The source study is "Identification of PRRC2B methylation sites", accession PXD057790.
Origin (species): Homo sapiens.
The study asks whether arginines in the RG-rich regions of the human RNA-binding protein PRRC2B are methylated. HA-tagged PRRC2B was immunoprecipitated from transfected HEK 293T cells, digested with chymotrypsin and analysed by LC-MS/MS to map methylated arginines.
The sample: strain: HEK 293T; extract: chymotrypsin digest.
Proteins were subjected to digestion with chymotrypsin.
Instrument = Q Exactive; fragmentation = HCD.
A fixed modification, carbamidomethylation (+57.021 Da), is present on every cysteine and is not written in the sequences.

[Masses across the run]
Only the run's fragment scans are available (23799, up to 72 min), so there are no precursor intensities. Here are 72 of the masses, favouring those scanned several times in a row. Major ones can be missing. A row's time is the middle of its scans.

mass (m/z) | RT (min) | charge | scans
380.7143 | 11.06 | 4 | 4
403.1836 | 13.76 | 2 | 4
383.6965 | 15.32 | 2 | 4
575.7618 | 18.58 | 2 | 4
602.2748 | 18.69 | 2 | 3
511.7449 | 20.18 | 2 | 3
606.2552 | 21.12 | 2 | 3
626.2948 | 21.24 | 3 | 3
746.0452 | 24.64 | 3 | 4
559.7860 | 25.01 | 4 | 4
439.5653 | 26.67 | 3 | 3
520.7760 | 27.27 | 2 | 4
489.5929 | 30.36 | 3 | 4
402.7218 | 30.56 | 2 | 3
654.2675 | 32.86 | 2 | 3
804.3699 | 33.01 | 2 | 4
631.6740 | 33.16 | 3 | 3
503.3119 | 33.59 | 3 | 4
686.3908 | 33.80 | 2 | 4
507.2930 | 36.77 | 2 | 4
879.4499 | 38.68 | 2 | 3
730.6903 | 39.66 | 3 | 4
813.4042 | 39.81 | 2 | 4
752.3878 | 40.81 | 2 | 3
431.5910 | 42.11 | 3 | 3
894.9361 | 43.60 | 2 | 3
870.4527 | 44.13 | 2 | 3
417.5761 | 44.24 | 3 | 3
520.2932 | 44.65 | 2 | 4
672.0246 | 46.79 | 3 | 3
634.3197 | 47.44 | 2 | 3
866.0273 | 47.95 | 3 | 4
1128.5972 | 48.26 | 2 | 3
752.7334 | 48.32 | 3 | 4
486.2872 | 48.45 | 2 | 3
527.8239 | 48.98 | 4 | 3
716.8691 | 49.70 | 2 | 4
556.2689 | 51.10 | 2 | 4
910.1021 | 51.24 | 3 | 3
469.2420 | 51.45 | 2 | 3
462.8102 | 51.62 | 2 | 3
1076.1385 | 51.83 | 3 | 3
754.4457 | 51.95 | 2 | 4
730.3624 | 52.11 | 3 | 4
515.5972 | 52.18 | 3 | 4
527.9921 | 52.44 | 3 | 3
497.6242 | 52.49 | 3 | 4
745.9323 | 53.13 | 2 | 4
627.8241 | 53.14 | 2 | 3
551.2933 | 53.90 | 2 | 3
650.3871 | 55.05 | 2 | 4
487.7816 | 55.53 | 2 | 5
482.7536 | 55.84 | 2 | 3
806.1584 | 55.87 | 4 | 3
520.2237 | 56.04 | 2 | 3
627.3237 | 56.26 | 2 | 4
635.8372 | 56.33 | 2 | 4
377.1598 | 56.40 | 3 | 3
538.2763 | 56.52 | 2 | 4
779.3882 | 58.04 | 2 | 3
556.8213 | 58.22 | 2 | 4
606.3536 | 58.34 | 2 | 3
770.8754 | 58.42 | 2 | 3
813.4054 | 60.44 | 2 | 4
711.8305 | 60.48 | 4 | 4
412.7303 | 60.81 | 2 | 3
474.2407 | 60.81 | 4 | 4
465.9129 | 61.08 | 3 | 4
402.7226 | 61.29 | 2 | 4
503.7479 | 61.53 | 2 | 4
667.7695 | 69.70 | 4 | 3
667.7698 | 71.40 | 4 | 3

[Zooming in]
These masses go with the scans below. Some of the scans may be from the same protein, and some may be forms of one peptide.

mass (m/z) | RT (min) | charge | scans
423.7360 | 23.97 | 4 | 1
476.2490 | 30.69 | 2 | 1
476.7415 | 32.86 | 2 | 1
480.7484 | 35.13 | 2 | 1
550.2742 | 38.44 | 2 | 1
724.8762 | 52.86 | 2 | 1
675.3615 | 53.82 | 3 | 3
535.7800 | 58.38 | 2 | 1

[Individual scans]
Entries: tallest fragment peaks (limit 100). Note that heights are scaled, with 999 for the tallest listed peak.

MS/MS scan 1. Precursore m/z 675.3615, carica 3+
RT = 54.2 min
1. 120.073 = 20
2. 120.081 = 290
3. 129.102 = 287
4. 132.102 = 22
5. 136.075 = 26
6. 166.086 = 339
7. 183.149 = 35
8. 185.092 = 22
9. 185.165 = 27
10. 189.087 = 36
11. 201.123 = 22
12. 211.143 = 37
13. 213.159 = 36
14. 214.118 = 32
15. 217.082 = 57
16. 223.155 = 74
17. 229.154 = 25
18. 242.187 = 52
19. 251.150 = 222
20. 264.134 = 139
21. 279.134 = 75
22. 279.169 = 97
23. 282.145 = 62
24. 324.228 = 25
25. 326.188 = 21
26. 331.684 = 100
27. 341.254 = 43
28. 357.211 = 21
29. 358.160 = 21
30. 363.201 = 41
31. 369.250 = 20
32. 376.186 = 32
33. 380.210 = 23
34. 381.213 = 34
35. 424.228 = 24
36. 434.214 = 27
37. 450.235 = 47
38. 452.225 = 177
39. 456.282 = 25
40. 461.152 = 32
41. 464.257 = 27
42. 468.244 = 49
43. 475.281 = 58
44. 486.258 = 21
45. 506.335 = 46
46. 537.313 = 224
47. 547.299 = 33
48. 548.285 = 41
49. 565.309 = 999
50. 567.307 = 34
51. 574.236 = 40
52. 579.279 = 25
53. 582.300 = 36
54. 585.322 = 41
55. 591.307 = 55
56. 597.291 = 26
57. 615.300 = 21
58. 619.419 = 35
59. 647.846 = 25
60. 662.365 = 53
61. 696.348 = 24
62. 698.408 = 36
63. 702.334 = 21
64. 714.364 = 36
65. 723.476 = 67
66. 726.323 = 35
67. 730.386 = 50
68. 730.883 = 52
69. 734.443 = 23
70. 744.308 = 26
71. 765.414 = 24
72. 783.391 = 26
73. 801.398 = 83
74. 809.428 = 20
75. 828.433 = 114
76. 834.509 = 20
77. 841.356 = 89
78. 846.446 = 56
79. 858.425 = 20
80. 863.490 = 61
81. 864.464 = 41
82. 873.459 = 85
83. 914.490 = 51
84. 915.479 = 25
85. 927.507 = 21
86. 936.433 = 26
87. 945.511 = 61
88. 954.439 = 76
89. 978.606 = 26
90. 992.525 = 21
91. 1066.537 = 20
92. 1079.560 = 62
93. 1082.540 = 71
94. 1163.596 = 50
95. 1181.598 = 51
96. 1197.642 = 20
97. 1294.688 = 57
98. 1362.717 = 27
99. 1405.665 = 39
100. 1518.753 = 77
Assigned peaks: Imm-F (120.08) | y1 (166.09) | int(IP-28) (183.15) | int(PS) (185.09) | int(VL-28) (185.17) | int(SE-28) (189.09) | int(LS) (201.12) | int(IP) (211.14) | int(VL) (213.16) | int(SE) (217.08) | a2 (223.16) | int(LK) (242.19) | b2 (251.15) | int(PPS-18) (264.13) | y2 (279.17) | int(PPS) (282.15) | b6^2 (331.68) | int(LKV) (341.25) | int(DLK) (357.21) | int(EDL) (358.16) | b7^2 (380.21) | int(PPSV) (381.21) | a4 (424.23) | b4-18 (434.21) | b4 (452.23) | int(DLKV) (456.28) | int(SEED) (461.15) | b9-18^2 (464.26) | int(PPSVS) (468.24) | int(EDLK) (486.26) | y4 (506.34) | a5 (537.31) | b5-18 (547.30) | b5-17 (548.29) | b5 (565.31) | int(PPSVSE) (597.29) | y5 (619.42) | b6 (662.37) | y13^2 (730.39) | y13^2 isotope (730.88) | y6 (734.44) | b8-18 (828.43) | b8 (846.45) | y7 (863.49) | b16-18^2 (864.46) | b16^2 (873.46) | b9-18 (927.51) | b9 (945.51) | y8 (992.53) | y9 (1079.56) | y12 (1362.72) | b13 (1405.67) | b14 (1518.75)
Candidates:
#1 HLSNIPPSVSEEDLKVLF | firm

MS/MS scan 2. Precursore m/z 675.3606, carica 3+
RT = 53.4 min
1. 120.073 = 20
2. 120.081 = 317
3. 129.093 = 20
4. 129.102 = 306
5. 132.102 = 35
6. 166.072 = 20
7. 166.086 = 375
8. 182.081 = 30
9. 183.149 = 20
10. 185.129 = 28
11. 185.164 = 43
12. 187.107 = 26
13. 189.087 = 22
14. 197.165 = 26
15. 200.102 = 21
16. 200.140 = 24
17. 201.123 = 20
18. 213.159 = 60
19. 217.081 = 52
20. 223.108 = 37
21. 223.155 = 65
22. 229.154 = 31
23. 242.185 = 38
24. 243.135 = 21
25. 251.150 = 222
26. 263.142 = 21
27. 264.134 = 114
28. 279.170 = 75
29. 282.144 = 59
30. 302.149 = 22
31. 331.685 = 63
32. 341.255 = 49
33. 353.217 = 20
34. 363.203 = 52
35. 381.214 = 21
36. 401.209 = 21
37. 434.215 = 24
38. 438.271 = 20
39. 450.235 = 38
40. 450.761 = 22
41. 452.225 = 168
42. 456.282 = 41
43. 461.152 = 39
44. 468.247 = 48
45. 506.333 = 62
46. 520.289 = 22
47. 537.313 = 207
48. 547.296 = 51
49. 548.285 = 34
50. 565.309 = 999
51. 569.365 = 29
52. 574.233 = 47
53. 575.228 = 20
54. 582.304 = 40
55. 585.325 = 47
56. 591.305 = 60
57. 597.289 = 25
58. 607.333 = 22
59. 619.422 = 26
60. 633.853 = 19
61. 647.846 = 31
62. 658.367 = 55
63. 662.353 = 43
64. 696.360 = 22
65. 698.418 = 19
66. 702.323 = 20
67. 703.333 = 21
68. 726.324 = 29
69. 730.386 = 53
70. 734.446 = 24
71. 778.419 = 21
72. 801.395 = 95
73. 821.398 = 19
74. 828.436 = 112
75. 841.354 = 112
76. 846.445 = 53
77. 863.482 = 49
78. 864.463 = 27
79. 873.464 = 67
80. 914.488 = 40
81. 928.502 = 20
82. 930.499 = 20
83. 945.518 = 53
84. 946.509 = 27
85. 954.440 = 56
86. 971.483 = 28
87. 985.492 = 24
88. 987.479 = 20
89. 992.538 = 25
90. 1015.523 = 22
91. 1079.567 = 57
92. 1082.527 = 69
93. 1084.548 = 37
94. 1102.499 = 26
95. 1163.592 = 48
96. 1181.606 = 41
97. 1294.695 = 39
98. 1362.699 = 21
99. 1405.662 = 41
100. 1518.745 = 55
The same precursor as scan 1. Shared peaks include scan 1's y4, y5, y6, y7, y8, y9, y12 and y13^2.
Assigned peaks: Imm-F (120.08) | y1 (166.09) | int(VL-28) (185.16) | int(SV) (187.11) | int(SE-28) (189.09) | int(LS) (201.12) | int(VL) (213.16) | int(SE) (217.08) | a2 (223.16) | int(LK) (242.19) | b2 (251.15) | int(PPS-18) (264.13) | y2 (279.17) | int(PPS) (282.14) | b6^2 (331.69) | int(LKV) (341.26) | int(PPSV) (381.21) | b4-18 (434.22) | b4 (452.23) | int(DLKV) (456.28) | int(SEED) (461.15) | int(PPSVS) (468.25) | y4 (506.33) | a5 (537.31) | b5-18 (547.30) | b5-17 (548.29) | b5 (565.31) | int(PPSVSE) (597.29) | y5 (619.42) | b6 (662.35) | b13^2 (703.33) | y13^2 (730.39) | y6 (734.45) | y14-17^2 (778.42) | b8-18 (828.44) | b8 (846.45) | y7 (863.48) | b16-18^2 (864.46) | b16^2 (873.46) | b9 (945.52) | y8 (992.54) | b10-17 (1015.52) | y9 (1079.57) | y12 (1362.70) | b13 (1405.66) | b14 (1518.75)
Candidates:
#1 HLSNIPPSVSEEDLKVLF | firm

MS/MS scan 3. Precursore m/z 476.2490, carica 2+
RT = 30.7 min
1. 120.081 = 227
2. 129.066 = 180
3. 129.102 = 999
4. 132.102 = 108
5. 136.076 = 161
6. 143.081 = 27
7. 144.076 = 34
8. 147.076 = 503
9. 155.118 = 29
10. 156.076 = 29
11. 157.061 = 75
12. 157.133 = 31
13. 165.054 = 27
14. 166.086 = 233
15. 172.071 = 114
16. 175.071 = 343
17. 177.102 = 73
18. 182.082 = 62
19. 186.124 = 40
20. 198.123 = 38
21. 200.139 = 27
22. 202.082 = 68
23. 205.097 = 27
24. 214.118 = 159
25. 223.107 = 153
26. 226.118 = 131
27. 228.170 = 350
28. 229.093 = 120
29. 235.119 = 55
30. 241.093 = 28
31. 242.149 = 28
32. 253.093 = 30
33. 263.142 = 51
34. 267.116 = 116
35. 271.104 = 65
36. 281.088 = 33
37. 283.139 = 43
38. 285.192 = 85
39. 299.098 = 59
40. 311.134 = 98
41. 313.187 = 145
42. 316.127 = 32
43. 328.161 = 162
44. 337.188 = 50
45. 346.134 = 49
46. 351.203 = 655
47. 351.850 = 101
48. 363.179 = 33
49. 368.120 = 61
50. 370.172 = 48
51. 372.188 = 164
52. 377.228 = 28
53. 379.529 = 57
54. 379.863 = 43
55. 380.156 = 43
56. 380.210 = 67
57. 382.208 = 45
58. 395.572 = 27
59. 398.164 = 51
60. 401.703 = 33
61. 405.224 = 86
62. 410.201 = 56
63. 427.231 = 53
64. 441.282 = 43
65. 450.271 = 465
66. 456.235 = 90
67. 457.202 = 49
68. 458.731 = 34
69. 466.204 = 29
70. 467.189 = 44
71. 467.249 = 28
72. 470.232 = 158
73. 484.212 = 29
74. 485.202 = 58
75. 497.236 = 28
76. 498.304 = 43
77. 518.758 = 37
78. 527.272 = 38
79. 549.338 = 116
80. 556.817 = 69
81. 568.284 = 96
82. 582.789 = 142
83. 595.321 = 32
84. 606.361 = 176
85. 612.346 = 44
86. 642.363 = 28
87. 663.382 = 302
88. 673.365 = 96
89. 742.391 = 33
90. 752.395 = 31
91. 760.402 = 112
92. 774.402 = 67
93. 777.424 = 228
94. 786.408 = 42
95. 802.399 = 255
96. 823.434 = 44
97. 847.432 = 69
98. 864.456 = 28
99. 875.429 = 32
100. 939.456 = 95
Assigned peaks: Imm-F (120.08) | a2 (147.08) | b2-18 (157.06) | y1 (166.09) | b2 (175.07) | y2-18 (205.10) | int(GGV) (214.12) | y2 (223.11) | int(NGG) (229.09) | b3-18 (271.10) | int(VKG) (285.19) | int(GGVV) (313.19) | int(SNGG) (316.13) | int(NGGV) (328.16) | b4 (346.13) | y3 (351.20) | y4 (450.27) | b6-18 (484.21) | b6-17 (485.20) | y5 (549.34) | y6 (606.36) | y7 (663.38) | y8-17 (760.40) | y8 (777.42) | b9 (786.41) | y9-17 (847.43) | y9 (864.46)
Candidates:
#1 SSNGGVVKGF | firm

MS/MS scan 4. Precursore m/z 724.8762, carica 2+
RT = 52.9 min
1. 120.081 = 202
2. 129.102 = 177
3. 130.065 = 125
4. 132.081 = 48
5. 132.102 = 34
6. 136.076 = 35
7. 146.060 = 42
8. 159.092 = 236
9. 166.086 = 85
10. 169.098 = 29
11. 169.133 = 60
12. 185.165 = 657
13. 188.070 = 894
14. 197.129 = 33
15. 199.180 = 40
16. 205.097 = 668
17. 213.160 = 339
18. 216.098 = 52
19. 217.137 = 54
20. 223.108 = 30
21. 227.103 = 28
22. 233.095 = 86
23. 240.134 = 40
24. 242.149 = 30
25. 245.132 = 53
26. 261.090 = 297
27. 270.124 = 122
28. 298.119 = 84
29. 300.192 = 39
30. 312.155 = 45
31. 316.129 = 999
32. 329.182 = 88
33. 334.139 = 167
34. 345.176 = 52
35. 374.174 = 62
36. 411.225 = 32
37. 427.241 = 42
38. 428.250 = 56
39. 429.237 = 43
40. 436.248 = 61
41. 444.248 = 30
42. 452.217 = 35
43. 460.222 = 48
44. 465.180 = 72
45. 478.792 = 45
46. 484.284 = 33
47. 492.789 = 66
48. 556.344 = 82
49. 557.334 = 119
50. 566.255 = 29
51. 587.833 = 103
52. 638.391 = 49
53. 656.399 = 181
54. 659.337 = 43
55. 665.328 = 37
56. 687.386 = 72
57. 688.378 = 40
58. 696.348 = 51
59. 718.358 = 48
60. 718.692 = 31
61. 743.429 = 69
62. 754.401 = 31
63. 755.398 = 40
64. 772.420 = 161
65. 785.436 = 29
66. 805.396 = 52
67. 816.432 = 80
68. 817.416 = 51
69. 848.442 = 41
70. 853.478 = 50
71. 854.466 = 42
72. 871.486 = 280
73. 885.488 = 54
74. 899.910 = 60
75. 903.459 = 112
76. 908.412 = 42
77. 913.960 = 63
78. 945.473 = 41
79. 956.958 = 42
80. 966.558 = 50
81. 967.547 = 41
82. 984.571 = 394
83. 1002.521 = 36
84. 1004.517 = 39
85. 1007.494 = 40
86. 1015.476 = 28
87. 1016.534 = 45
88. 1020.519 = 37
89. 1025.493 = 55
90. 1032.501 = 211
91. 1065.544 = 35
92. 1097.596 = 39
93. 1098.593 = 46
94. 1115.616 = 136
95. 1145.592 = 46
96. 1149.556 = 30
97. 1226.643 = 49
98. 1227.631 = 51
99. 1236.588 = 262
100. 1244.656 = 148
Assigned peaks: Imm-W (159.09) | a2 (185.17) | y1 (205.10) | b2 (213.16) | int(SQ) (216.10) | int(LM-28) (217.14) | int(ME-28) (233.10) | int(QL) (242.15) | int(LM) (245.13) | int(ME) (261.09) | b3 (300.19) | y2-18 (316.13) | int(SQL) (329.18) | y2 (334.14) | int(SEK) (345.18) | int(LME) (374.17) | b4-18 (411.23) | b8-18^2 (427.24) | int(VSQL) (428.25) | b4 (429.24) | b8^2 (436.25) | int(SEKV) (444.25) | int(SQLM) (460.22) | y3 (465.18) | b9^2 (492.79) | b5 (557.33) | b6-18 (638.39) | b6 (656.40) | b7 (743.43) | b8-18 (853.48) | b8-17 (854.47) | b8 (871.49) | b9-18 (966.56) | b9-17 (967.55) | b9 (984.57) | y8 (1020.52) | b10-18 (1097.60) | b10-17 (1098.59) | b10 (1115.62) | y9 (1149.56) | b11-18 (1226.64) | b11-17 (1227.63) | y10 (1236.59) | b11 (1244.66)
Candidates:
#1 VLSEKVSQLMEW | firm

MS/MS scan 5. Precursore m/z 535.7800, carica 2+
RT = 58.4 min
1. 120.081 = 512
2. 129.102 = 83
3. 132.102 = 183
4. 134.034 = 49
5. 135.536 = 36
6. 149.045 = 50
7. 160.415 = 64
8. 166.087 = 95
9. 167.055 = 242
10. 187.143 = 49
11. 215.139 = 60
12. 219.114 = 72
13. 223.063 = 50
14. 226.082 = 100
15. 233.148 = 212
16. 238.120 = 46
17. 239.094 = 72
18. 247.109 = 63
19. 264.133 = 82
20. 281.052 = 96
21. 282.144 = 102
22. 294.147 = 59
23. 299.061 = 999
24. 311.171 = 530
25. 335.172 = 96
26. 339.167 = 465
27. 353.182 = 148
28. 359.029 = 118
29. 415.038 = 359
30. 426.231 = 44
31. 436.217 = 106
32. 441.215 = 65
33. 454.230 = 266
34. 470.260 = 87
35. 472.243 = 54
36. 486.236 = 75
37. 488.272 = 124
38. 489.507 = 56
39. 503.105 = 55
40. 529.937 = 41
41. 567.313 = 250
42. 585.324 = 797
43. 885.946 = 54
Assigned peaks: Imm-F (120.08) | y1 (132.10) | y2-18 (215.14) | b2 (226.08) | y2 (233.15) | int(PPS-18) (264.13) | int(PPS) (282.14) | a3 (311.17) | b3 (339.17) | int(PPSA) (353.18) | int(PPSAT) (454.23) | y5-18 (470.26) | b4 (486.24) | y5 (488.27) | y6-18 (567.31) | y6 (585.32)
Candidates:
#1 [Gln->pyro-Glu]-QNIFPPSATL | firm

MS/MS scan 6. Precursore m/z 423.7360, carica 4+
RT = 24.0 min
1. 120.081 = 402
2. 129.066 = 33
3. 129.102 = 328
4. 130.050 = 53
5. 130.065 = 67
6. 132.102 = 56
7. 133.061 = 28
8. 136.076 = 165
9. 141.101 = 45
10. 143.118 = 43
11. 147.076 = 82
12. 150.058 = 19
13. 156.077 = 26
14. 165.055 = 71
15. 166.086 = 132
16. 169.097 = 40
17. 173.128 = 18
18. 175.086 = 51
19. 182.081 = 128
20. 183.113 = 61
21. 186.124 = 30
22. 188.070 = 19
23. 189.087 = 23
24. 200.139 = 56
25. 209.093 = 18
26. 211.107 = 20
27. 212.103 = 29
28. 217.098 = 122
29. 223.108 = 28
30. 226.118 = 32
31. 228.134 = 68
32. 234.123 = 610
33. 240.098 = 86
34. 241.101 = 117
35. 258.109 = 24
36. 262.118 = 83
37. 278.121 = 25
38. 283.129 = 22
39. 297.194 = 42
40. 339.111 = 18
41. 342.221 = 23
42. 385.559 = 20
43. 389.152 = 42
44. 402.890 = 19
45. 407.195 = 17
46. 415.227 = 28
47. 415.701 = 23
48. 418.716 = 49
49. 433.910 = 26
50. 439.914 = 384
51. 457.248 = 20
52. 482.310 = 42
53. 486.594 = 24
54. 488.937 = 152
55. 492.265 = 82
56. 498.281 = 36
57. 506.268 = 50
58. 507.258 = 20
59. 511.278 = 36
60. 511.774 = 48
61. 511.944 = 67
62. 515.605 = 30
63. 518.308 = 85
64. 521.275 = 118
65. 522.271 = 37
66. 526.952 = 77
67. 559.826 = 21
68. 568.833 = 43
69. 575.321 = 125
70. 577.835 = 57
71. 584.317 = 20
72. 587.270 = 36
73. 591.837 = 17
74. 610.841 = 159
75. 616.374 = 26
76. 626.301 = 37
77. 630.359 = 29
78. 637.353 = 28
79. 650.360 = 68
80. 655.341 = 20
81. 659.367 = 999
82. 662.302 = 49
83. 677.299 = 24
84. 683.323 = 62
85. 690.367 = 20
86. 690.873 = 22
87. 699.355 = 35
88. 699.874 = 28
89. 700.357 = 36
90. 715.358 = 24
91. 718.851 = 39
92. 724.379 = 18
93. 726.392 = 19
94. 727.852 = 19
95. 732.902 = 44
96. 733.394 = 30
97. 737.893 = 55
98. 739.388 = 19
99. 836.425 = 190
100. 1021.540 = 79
Assigned peaks: Imm-F (120.08) | Imm-Y (136.08) | int(PA-28) (141.10) | int(PA) (169.10) | y1 (182.08) | int(KG) (186.12) | a2 (200.14) | b2-17 (211.11) | b2 (228.13) | int(NF-28) (234.12) | int(NF) (262.12) | y2 (283.13) | int(PAK) (297.19) | y7^2 (418.72) | y12^3 (439.91) | int(KRGD) (457.25) | int(PAKGK) (482.31) | y13^3 (488.94) | y9^2 (511.28) | y14^3 (526.95) | y10^2 (575.32) | y11^2 (610.84) | y12-18^2 (650.36) | y12^2 (659.37) | y13^2 (732.90) | y7 (836.43) | y9 (1021.54)
Candidates:
#1 INFPAKGKPKRGDTY | firm

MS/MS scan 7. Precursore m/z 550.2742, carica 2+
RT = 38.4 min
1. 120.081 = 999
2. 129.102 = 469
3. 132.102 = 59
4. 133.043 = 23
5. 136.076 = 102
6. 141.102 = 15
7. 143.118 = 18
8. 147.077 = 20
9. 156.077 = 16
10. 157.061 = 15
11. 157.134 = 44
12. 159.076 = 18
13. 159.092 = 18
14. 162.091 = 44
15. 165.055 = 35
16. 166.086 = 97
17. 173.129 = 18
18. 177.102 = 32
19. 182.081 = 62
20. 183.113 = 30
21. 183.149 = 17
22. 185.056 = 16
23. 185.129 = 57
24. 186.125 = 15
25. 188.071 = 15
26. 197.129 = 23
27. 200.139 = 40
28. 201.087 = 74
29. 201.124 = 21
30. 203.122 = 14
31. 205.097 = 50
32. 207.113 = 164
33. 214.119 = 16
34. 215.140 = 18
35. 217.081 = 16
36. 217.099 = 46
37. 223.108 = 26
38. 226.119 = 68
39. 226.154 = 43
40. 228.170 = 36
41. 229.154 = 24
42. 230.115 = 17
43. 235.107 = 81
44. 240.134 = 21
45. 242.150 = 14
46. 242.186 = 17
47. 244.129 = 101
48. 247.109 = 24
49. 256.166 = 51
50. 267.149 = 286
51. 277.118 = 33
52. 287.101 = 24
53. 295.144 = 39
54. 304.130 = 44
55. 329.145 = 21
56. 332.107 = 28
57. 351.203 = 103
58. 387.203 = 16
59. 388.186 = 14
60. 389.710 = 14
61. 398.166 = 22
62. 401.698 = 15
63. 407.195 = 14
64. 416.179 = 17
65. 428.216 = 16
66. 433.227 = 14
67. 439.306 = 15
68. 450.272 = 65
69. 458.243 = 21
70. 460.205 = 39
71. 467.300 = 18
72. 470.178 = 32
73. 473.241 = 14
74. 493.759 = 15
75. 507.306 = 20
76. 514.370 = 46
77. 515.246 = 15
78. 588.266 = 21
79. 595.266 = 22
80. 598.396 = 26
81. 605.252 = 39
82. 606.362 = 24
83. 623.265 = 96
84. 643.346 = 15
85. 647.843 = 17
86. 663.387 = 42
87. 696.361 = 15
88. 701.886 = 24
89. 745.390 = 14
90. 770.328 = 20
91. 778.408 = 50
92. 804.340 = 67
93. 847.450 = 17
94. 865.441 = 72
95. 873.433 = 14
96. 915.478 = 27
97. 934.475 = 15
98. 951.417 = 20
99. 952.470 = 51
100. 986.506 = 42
Compared with scan 3, the neutral mass is about 148.05 Da heavier. The peaks in common include scan 3's y1, y2, y3, y4, y6 and y7. Shifted by that mass: scan 3's b9 to 934.48 (b10 here).
Assigned peaks: Imm-F (120.08) | y1 (166.09) | y2-18 (205.10) | a2 (207.11) | int(GGV) (214.12) | b2-18 (217.10) | y2 (223.11) | b2 (235.11) | int(GVV) (256.17) | b3-18 (304.13) | int(N[Deamidated]GGV) (329.15) | y3 (351.20) | y8^2 (389.71) | y9^2 (433.23) | y4 (450.27) | y6 (606.36) | y7 (663.39) | y8 (778.41) | y9 (865.44) | b10 (934.48) | y10 (952.47)
Candidates:
#1 FSSN[Deamidated]GGVVKGF | firm

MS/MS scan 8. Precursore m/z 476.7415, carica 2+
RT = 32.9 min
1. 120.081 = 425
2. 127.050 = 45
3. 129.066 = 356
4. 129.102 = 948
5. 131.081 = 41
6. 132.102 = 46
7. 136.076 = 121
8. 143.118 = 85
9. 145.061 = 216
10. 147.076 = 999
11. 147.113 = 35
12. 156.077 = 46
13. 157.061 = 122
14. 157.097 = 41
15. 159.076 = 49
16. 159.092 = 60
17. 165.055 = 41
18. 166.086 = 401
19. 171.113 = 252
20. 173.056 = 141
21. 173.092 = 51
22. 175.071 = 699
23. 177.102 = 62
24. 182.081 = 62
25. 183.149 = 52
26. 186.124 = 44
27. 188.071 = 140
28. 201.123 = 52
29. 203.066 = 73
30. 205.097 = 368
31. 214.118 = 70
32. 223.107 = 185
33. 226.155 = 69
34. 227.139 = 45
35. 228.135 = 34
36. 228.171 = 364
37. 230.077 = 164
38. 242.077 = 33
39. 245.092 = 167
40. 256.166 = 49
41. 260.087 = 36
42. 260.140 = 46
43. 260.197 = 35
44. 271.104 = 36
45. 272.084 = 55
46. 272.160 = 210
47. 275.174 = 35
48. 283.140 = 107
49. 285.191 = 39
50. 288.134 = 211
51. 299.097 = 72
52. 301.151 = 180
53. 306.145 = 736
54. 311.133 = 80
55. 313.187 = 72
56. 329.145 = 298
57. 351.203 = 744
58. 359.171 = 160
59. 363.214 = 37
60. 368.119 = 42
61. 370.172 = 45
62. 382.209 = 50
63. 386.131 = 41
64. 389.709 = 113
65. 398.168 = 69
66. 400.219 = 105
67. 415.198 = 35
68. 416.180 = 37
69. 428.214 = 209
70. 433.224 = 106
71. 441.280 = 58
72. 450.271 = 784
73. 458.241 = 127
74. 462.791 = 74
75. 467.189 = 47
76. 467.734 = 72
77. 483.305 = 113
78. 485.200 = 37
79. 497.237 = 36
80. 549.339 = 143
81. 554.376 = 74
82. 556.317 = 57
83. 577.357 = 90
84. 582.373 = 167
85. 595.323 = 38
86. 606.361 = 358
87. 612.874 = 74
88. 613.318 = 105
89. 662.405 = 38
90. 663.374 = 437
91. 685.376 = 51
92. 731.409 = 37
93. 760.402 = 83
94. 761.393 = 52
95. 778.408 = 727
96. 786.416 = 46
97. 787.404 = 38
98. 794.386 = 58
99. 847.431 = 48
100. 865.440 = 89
Compared with scan 3, this peptide measures about 0.98 Da heavier. The peaks in common include scan 3's b2, y1, y2, y3, y4, y5 and y6. Moved by the same mass: scan 3's y8 to 778.41, y9 to 865.44.
Assigned peaks: Imm-F (120.08) | int(GV-28) (129.10) | int(N[Deamidated]G-28) (145.06) | a2 (147.08) | b2-18 (157.06) | int(GV) (157.10) | y1 (166.09) | int(N[Deamidated]G) (173.06) | b2 (175.07) | int(KG) (186.12) | int(SN[Deamidated]) (203.07) | y2-18 (205.10) | int(GGV) (214.12) | y2 (223.11) | int(VK) (228.17) | int(N[Deamidated]GG) (230.08) | int(SN[Deamidated]G-18) (242.08) | int(GVV) (256.17) | int(SN[Deamidated]G) (260.09) | b3-18 (272.08) | y5^2 (275.17) | int(VKG) (285.19) | int(GGVV) (313.19) | int(N[Deamidated]GGV) (329.15) | y3 (351.20) | b5-18 (386.13) | y8^2 (389.71) | y9^2 (433.22) | y4 (450.27) | precursor-18^2 (467.73) | b6-18 (485.20) | y5 (549.34) | y6 (606.36) | y8 (778.41) | y9-18 (847.43) | y9 (865.44)
Candidates:
#1 SSN[Deamidated]GGVVKGF | firm

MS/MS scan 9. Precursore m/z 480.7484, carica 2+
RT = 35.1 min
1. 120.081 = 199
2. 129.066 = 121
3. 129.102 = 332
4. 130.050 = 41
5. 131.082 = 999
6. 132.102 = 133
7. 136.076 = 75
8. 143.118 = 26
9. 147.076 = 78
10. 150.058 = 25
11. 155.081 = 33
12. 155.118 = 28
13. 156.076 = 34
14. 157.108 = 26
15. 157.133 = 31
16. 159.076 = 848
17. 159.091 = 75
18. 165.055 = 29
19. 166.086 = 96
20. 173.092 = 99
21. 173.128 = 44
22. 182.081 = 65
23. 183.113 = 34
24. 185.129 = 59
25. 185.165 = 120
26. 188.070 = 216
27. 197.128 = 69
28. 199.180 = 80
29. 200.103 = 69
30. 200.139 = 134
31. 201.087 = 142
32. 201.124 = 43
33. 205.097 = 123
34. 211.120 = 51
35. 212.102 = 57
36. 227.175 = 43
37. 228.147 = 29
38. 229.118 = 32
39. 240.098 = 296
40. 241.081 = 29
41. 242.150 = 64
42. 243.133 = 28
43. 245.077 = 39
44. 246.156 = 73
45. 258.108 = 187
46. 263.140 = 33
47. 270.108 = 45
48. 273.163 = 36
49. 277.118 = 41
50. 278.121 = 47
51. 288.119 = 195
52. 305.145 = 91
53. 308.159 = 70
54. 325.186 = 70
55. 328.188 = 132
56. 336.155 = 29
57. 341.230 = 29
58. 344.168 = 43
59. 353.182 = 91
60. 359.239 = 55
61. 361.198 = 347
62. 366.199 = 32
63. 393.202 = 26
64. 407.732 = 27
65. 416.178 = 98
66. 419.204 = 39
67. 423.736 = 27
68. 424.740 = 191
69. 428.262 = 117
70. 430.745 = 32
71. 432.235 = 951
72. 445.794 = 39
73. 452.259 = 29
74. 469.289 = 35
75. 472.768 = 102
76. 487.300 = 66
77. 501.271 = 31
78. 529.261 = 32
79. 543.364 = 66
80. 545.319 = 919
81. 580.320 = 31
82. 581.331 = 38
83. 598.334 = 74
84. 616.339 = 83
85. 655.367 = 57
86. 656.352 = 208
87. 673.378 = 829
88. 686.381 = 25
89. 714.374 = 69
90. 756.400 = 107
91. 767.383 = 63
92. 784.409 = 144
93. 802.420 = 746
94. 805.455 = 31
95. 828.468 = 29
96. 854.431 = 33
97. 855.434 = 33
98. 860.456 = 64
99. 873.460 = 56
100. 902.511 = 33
Assigned peaks: a2 (131.08) | int(IA-28) (157.13) | b2 (159.08) | Imm-W (159.09) | int(AE-28) (173.09) | int(IA) (185.13) | int(AE) (201.09) | y1 (205.10) | int(AR) (228.15) | int(EQ-18) (240.10) | int(QI) (242.15) | int(EQ) (258.11) | b3-18 (270.11) | y4^2 (273.16) | b3 (288.12) | int(IAR) (341.23) | y2-17 (344.17) | y2 (361.20) | y6-17^2 (393.20) | b4 (416.18) | y3 (432.24) | int(QIAR) (469.29) | b5 (529.26) | y4 (545.32) | y5-17 (656.35) | y5 (673.38) | b7 (756.40) | y6-18 (784.41) | y6 (802.42) | y7 (873.46)
Candidates:
#1 SAEQIARW | firm

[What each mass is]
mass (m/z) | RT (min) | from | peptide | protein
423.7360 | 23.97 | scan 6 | INFPAKGKPKRGDTY | MAGT1
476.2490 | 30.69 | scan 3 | SSNGGVVKGF | PTBP1
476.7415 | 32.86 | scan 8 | SSN[Deamidated]GGVVKGF | PTBP1
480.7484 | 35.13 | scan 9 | SAEQIARW | MAGT1
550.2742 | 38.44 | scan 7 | FSSN[Deamidated]GGVVKGF | PTBP1
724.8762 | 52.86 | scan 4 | VLSEKVSQLMEW | MAGT1
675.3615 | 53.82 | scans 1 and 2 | HLSNIPPSVSEEDLKVLF | PTBP1
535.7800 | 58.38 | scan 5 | [Gln->pyro-Glu]-QNIFPPSATL | PTBP1 (or a close relative)

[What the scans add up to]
- Scans 1, 2, 3, 5, 7 and 8: 4 peptides of Polypyrimidine tract-binding protein 1 (PTBP1, P26599). These scans cover residues 473-510 of its 557 residues. 1 of the peptides could also come from a close relative.
- Scans 4, 6 and 9: 3 peptides of Dolichyl-diphosphooligosaccharide--protein glycosyltransferase subunit MAGT1 (MAGT1, Q9H0U3). These scans cover residues 36-47, 140-154 and 162-169 of its 335 residues.